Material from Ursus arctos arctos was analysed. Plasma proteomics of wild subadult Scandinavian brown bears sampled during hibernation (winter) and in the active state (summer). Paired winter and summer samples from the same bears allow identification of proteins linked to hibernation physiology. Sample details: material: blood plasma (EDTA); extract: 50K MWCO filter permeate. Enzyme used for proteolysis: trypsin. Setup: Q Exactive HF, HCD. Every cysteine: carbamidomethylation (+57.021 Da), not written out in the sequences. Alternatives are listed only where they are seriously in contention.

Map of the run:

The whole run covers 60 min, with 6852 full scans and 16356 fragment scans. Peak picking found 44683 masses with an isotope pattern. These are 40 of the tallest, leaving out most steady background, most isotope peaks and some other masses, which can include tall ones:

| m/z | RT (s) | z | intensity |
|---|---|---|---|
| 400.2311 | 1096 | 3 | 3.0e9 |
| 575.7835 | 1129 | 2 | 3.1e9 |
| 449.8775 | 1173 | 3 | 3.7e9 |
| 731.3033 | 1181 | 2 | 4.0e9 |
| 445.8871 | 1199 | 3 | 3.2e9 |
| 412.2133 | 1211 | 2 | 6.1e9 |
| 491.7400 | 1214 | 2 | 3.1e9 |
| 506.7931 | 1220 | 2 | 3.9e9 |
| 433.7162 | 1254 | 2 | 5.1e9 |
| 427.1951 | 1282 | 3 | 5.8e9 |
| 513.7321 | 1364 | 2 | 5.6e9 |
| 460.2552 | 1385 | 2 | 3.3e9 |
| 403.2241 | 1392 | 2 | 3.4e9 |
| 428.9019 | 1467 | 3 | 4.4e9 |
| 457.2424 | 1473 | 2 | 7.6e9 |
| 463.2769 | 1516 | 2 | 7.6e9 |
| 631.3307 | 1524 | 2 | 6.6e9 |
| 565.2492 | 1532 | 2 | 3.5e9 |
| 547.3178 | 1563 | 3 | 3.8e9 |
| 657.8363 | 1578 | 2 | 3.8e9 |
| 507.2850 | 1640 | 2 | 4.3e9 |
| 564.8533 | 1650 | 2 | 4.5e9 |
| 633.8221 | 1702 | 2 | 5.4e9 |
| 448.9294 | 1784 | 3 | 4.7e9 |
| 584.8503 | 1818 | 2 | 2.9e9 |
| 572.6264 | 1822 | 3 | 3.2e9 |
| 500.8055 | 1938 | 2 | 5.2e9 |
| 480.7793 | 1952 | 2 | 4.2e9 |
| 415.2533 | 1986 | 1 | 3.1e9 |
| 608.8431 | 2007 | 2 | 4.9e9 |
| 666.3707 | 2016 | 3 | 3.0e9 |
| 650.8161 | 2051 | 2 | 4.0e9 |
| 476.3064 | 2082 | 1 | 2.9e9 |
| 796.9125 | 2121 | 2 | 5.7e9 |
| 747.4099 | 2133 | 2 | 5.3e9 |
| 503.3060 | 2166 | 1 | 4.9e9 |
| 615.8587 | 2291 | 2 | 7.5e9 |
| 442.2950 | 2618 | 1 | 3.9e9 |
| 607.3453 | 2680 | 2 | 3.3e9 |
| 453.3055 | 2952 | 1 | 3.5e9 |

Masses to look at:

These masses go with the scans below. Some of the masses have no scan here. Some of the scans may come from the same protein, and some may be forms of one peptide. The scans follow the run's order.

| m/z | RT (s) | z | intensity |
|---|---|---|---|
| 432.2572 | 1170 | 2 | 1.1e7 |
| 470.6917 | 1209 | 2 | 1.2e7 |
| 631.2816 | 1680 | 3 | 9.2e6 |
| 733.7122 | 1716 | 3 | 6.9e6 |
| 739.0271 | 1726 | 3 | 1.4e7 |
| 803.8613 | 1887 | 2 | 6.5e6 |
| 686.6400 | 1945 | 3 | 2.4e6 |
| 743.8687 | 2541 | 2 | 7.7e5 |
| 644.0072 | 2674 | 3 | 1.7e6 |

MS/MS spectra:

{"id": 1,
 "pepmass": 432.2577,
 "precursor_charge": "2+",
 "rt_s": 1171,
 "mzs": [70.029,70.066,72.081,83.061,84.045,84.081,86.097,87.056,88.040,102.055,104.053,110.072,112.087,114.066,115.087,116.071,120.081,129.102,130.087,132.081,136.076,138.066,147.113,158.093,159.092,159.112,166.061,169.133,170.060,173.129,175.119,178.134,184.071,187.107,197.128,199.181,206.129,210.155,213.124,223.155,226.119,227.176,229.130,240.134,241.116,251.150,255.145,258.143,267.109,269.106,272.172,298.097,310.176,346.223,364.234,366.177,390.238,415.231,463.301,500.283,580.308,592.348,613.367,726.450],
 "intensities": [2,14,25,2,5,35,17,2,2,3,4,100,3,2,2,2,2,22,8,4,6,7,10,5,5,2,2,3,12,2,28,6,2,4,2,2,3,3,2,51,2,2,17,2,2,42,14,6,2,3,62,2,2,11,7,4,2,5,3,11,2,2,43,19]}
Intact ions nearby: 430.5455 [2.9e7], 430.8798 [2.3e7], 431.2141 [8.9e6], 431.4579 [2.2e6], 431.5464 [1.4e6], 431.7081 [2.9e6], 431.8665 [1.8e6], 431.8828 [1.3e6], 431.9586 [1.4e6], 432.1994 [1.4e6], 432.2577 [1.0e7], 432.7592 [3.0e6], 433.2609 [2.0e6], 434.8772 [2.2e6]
Proposed peptides:
1. HLIVEPR (prob. 99%)
Peak assignments:
mz,ion
70.066,imm(P)
72.081,imm(V)
84.045,imm(E-H2O)
86.097,imm(L/I)
102.055,imm(E)
110.072,imm(H)
112.087,imm(R-NH3)
158.093,y1-NH3+
175.119,y1+
199.181,internal LI-CO
223.155,a2+
227.176,internal LI
251.150,b2+
255.145,y2-NH3+
272.172,y2+
346.223,b3-H2O+
364.234,b3+
463.301,b4+
500.283,y4+
592.348,b5+
613.367,y5+
726.450,y6+

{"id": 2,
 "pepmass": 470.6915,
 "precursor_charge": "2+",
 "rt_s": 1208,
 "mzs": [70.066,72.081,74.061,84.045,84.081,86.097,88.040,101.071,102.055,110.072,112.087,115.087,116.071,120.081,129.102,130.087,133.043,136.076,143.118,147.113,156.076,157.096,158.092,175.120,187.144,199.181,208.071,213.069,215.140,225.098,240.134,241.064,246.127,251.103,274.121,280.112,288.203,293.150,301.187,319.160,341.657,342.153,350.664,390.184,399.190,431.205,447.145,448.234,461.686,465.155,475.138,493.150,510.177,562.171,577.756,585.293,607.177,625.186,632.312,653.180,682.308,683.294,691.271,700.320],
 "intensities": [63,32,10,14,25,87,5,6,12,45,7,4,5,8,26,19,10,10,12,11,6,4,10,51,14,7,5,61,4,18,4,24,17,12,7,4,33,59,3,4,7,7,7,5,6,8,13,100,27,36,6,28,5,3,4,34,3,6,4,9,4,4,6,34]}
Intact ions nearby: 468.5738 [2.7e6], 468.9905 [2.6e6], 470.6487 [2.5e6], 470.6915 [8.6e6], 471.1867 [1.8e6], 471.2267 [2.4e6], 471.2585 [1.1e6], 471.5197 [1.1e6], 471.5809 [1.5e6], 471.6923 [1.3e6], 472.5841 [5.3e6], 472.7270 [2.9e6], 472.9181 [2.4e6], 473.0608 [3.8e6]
Proposed peptides:
1. CTCACIR (prob. 65%)
Peak assignments:
mz,ion
74.061,imm(T)
86.097,imm(L/I)
112.087,imm(R-NH3)
133.043,a1+
158.092,y1-NH3+
175.120,y1+
288.203,y2+
431.205,y3-NH3+
448.234,y3+
461.686,precursor-H2O++
465.155,a4+
475.138,b4-H2O+
493.150,b4+
625.186,a5+
653.180,b5+

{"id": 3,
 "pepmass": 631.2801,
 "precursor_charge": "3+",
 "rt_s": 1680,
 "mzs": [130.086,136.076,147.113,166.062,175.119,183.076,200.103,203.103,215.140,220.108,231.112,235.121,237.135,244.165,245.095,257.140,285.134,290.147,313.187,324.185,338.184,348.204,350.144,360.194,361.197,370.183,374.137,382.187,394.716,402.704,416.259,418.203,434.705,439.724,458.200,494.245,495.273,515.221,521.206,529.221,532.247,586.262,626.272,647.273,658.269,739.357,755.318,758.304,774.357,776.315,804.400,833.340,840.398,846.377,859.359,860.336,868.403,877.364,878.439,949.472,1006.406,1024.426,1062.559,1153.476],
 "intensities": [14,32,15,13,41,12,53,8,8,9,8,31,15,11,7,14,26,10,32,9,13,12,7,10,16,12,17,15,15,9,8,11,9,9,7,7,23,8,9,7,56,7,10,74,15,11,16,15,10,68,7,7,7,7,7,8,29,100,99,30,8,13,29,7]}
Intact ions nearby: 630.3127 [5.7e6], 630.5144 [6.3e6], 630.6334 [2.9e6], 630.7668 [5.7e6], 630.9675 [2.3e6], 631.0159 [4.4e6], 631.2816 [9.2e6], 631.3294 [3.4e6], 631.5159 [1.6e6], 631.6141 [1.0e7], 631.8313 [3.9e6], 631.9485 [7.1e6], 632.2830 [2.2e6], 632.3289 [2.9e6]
Proposed peptides:
1. LPHFPM[+15.9949]EFTEDNQDR (prob. 99%)
Peak assignments:
mz,ion
175.119,y1+
235.121,internal PH
245.095,internal PM[+15.9949]
257.140,internal HF-CO
285.134,internal HF
290.147,y2+
348.204,b3+
370.183,b6++
374.137,internal PM[+15.9949]E
382.187,internal PHF
418.203,y3+
434.705,b7++
495.273,b4+
515.221,y4-NH3+
521.206,internal FPM[+15.9949]E
529.221,internal HFPM[+15.9949]
532.247,y4+
626.272,internal PHFPM[+15.9949]
647.273,y5+
739.357,b6+
755.318,internal PHFPM[+15.9949]E
758.304,y6-H2O+
776.315,y6+
804.400,b7-CH4SO+
859.359,b14++
860.336,y7-NH3+
868.403,b7+
877.364,y7+
1024.426,y8+
1153.476,y9+

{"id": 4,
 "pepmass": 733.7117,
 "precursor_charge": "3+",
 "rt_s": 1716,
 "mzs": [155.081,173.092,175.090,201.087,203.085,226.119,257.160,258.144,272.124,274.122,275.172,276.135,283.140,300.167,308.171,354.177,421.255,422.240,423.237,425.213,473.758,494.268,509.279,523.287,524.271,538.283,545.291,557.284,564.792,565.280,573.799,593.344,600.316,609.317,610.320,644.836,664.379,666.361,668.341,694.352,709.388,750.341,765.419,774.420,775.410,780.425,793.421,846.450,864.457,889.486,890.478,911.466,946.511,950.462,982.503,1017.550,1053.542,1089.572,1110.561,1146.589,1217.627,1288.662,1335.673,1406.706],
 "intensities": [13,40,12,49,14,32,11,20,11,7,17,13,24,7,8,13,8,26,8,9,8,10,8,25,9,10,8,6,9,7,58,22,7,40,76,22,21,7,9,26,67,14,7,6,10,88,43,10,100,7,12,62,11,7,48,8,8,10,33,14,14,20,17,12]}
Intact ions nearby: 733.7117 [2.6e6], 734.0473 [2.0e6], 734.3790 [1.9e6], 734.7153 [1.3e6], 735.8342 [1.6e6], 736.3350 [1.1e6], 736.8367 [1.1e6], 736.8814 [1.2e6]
Proposed peptides:
1. AEATALHVAPQGAAMAVSTFQK (prob. 99%)
Peak assignments:
mz,ion
173.092,a2+
175.090,internal AM-CO
201.087,b2+
203.085,internal AM
226.119,internal PQ
257.160,y2-H2O+
258.144,y2-NH3+
272.124,b3+
274.122,internal AAM
275.172,y2+
276.135,internal FQ
283.140,internal PQG
308.171,internal HVA
354.177,internal APQG
421.255,internal ALHV
422.240,y3+
423.237,internal TALH
425.213,internal PQGAA
523.287,y4+
545.291,b11++
564.792,b12-H2O++
565.280,b12-NH3++
573.799,b12++
600.316,b13-H2O++
609.317,b13++
610.320,y5+
644.836,b14++
666.361,a7+
668.341,y13++
694.352,b7+
709.388,y6+
775.410,b8-H2O+
780.425,y7+
793.421,b8+
846.450,b9-H2O+
864.457,b9+
911.466,y8+
982.503,y9+
1053.542,y10+
1089.572,b11+
1110.561,y11+
1146.589,b12+
1217.627,b13+
1288.662,b14+
1335.673,y13+
1406.706,y14+

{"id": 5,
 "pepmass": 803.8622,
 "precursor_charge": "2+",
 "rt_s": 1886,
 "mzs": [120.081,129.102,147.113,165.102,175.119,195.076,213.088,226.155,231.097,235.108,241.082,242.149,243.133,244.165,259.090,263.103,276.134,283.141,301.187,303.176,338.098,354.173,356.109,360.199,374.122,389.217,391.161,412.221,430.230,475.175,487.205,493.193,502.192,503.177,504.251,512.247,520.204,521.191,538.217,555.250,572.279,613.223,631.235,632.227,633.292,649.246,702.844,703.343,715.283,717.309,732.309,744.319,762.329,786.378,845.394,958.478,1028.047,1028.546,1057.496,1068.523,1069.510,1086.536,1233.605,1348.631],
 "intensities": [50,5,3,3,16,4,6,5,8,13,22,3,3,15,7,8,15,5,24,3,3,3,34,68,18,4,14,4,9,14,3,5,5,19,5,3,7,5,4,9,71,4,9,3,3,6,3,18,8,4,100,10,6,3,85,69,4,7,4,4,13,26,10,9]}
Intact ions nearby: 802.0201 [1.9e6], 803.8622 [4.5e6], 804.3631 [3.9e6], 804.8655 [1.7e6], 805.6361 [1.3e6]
Proposed peptides:
1. EEDFQLLCPDGQR (prob. 99%)
Peak assignments:
mz,ion
120.081,imm(F)
175.119,y1+
213.088,internal PD
231.097,a2+
235.108,internal DF-CO
241.082,b2-H2O+
242.149,internal QL
259.090,b2+
263.103,internal DF
276.134,internal FQ
303.176,y2+
356.109,b3-H2O+
360.199,y3+
374.122,b3+
389.217,internal FQL
391.161,internal DFQ
493.193,a4+
503.177,b4-H2O+
520.204,internal EDFQ
521.191,b4+
555.250,y5-NH3+
572.279,y5+
631.235,b5-H2O+
649.246,b5+
715.283,y6-NH3+
732.309,y6+
744.319,b6-H2O+
762.329,b6+
845.394,y7+
958.478,y8+
1068.523,y9-H2O+
1069.510,y9-NH3+
1086.536,y9+
1233.605,y10+
1348.631,y11+

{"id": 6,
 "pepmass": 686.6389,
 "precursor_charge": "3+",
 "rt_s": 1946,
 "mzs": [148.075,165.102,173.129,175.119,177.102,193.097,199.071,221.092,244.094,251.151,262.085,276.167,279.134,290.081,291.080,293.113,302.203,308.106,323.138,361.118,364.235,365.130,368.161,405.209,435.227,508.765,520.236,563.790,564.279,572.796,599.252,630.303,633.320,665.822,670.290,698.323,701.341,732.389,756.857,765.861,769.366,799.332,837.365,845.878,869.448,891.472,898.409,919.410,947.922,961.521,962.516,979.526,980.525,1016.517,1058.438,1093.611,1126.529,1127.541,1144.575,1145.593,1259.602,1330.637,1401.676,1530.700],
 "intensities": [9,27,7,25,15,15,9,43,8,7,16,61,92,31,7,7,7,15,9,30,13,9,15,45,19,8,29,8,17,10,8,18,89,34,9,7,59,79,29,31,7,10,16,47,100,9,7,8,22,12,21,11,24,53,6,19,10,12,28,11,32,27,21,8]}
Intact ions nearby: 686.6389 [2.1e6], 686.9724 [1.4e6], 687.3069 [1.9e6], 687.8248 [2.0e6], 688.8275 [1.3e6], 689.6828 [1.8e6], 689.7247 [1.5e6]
Proposed peptides:
1. YGFCEAADQFHVLDETR (prob. 99%)
Peak assignments:
mz,ion
175.119,y1+
193.097,a2+
221.092,b2+
244.094,internal DQ
262.085,internal CE-CO
276.167,y2+
290.081,internal CE
308.106,internal FC
361.118,internal CEA
365.130,internal GFC
368.161,b3+
405.209,y3+
435.227,y7++
508.765,y8++
520.236,y4+
563.790,y9-H2O++
564.279,y9-NH3++
572.796,y9++
630.303,y10++
633.320,y5+
665.822,y11++
701.341,y12++
732.389,y6+
756.857,y13-H2O++
765.861,y13++
837.365,y14-NH3++
845.878,y14++
869.448,y7+
919.410,y15++
947.922,y16++
1016.517,y8+
1127.541,y9-NH3+
1144.575,y9+
1259.602,y10+
1330.637,y11+
1401.676,y12+

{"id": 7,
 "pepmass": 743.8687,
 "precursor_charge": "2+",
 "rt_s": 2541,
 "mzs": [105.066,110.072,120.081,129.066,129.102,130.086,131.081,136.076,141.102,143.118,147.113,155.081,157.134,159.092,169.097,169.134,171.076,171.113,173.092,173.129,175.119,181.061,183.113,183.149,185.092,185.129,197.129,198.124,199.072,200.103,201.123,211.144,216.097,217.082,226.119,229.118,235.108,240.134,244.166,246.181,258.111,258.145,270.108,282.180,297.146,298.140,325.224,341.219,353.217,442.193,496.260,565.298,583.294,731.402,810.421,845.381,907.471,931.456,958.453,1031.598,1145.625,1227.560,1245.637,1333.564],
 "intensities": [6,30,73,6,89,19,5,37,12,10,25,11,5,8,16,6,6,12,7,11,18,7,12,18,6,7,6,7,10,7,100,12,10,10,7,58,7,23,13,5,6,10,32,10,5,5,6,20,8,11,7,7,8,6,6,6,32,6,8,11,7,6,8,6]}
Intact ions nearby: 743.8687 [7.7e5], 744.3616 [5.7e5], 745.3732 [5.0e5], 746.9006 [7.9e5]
Proposed peptides: no peptide assigned

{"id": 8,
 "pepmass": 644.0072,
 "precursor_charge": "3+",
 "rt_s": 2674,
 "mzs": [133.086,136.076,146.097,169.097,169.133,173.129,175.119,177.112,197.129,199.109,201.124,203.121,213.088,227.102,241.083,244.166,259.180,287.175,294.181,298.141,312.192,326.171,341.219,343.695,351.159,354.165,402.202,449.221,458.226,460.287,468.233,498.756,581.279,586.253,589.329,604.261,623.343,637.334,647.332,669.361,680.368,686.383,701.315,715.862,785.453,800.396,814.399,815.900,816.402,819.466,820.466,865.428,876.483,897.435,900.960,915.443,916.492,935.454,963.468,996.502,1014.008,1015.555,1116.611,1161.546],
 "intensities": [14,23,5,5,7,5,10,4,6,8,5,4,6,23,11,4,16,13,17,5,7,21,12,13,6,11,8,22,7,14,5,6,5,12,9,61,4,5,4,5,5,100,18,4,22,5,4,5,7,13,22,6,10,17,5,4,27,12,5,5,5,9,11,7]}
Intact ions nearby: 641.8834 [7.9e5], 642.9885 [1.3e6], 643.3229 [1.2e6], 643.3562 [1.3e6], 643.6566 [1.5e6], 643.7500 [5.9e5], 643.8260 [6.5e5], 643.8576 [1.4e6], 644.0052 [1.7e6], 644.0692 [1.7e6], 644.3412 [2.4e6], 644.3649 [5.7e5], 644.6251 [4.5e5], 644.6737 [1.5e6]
Proposed peptides:
1. [+26.0157]-LFDSDPITVMVPEVVSR (prob. 85%)
Peak assignments:
mz,ion
169.133,internal VP-CO
173.129,internal TV-CO
175.119,y1+
197.129,internal VP
199.109,internal PE-CO
201.124,internal TV
213.088,internal DP
227.102,internal PE
259.180,a2+
287.175,b2+
294.181,internal PIT-H2O
312.192,internal PIT
326.171,internal DPI
343.695,y6++
402.202,b3+
460.287,y4+
586.253,b5-H2O+
589.329,y5+
604.261,b5+
669.361,y6-NH3+
686.383,y6+
701.315,b6+
785.453,y7+
814.399,b7+
897.435,b8-H2O+
915.443,b8+
916.492,y8+
996.502,b9-H2O+
1015.555,y9+
1116.611,y10+

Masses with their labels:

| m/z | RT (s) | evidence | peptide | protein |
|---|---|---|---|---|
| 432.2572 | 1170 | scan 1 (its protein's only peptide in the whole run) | HLIVEPR | LOW QUALITY PROTEIN: complement factor H-like (A0A384CM87) (rests on one peptide) |
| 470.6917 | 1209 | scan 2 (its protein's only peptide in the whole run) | CTCACIR (uncertain) | Protein kish (A0A452QEM4), if the peptide is right (rests on one peptide) |
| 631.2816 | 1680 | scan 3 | LPHFPM[+15.9949]EFTEDNQDR | CLU |
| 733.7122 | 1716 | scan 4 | AEATALHVAPQGAAMAVSTFQK | C8G |
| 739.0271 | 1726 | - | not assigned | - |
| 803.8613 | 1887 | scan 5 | EEDFQLLCPDGQR | a variant or close relative of Serotransferrin (A0A452RUE7) |
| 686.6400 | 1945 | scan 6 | YGFCEAADQFHVLDETR | C8G |
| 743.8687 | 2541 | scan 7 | not assigned | - |
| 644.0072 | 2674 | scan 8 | [+26.0157]-LFDSDPITVMVPEVVSR | CLU |

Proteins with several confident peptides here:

- Scans 3 and 8: 2 peptides of Clusterin (CLU, A0A8M1FGB0, Ursus maritimus). These scans cover residues 294-308 and 435-451 of its 475 residues.
- Scans 4 and 6: 2 peptides of Complement component C8 gamma chain (C8G, A0A452QBP3, Ursus americanus). These scans cover residues 185-206 and 300-316 of its 317 residues.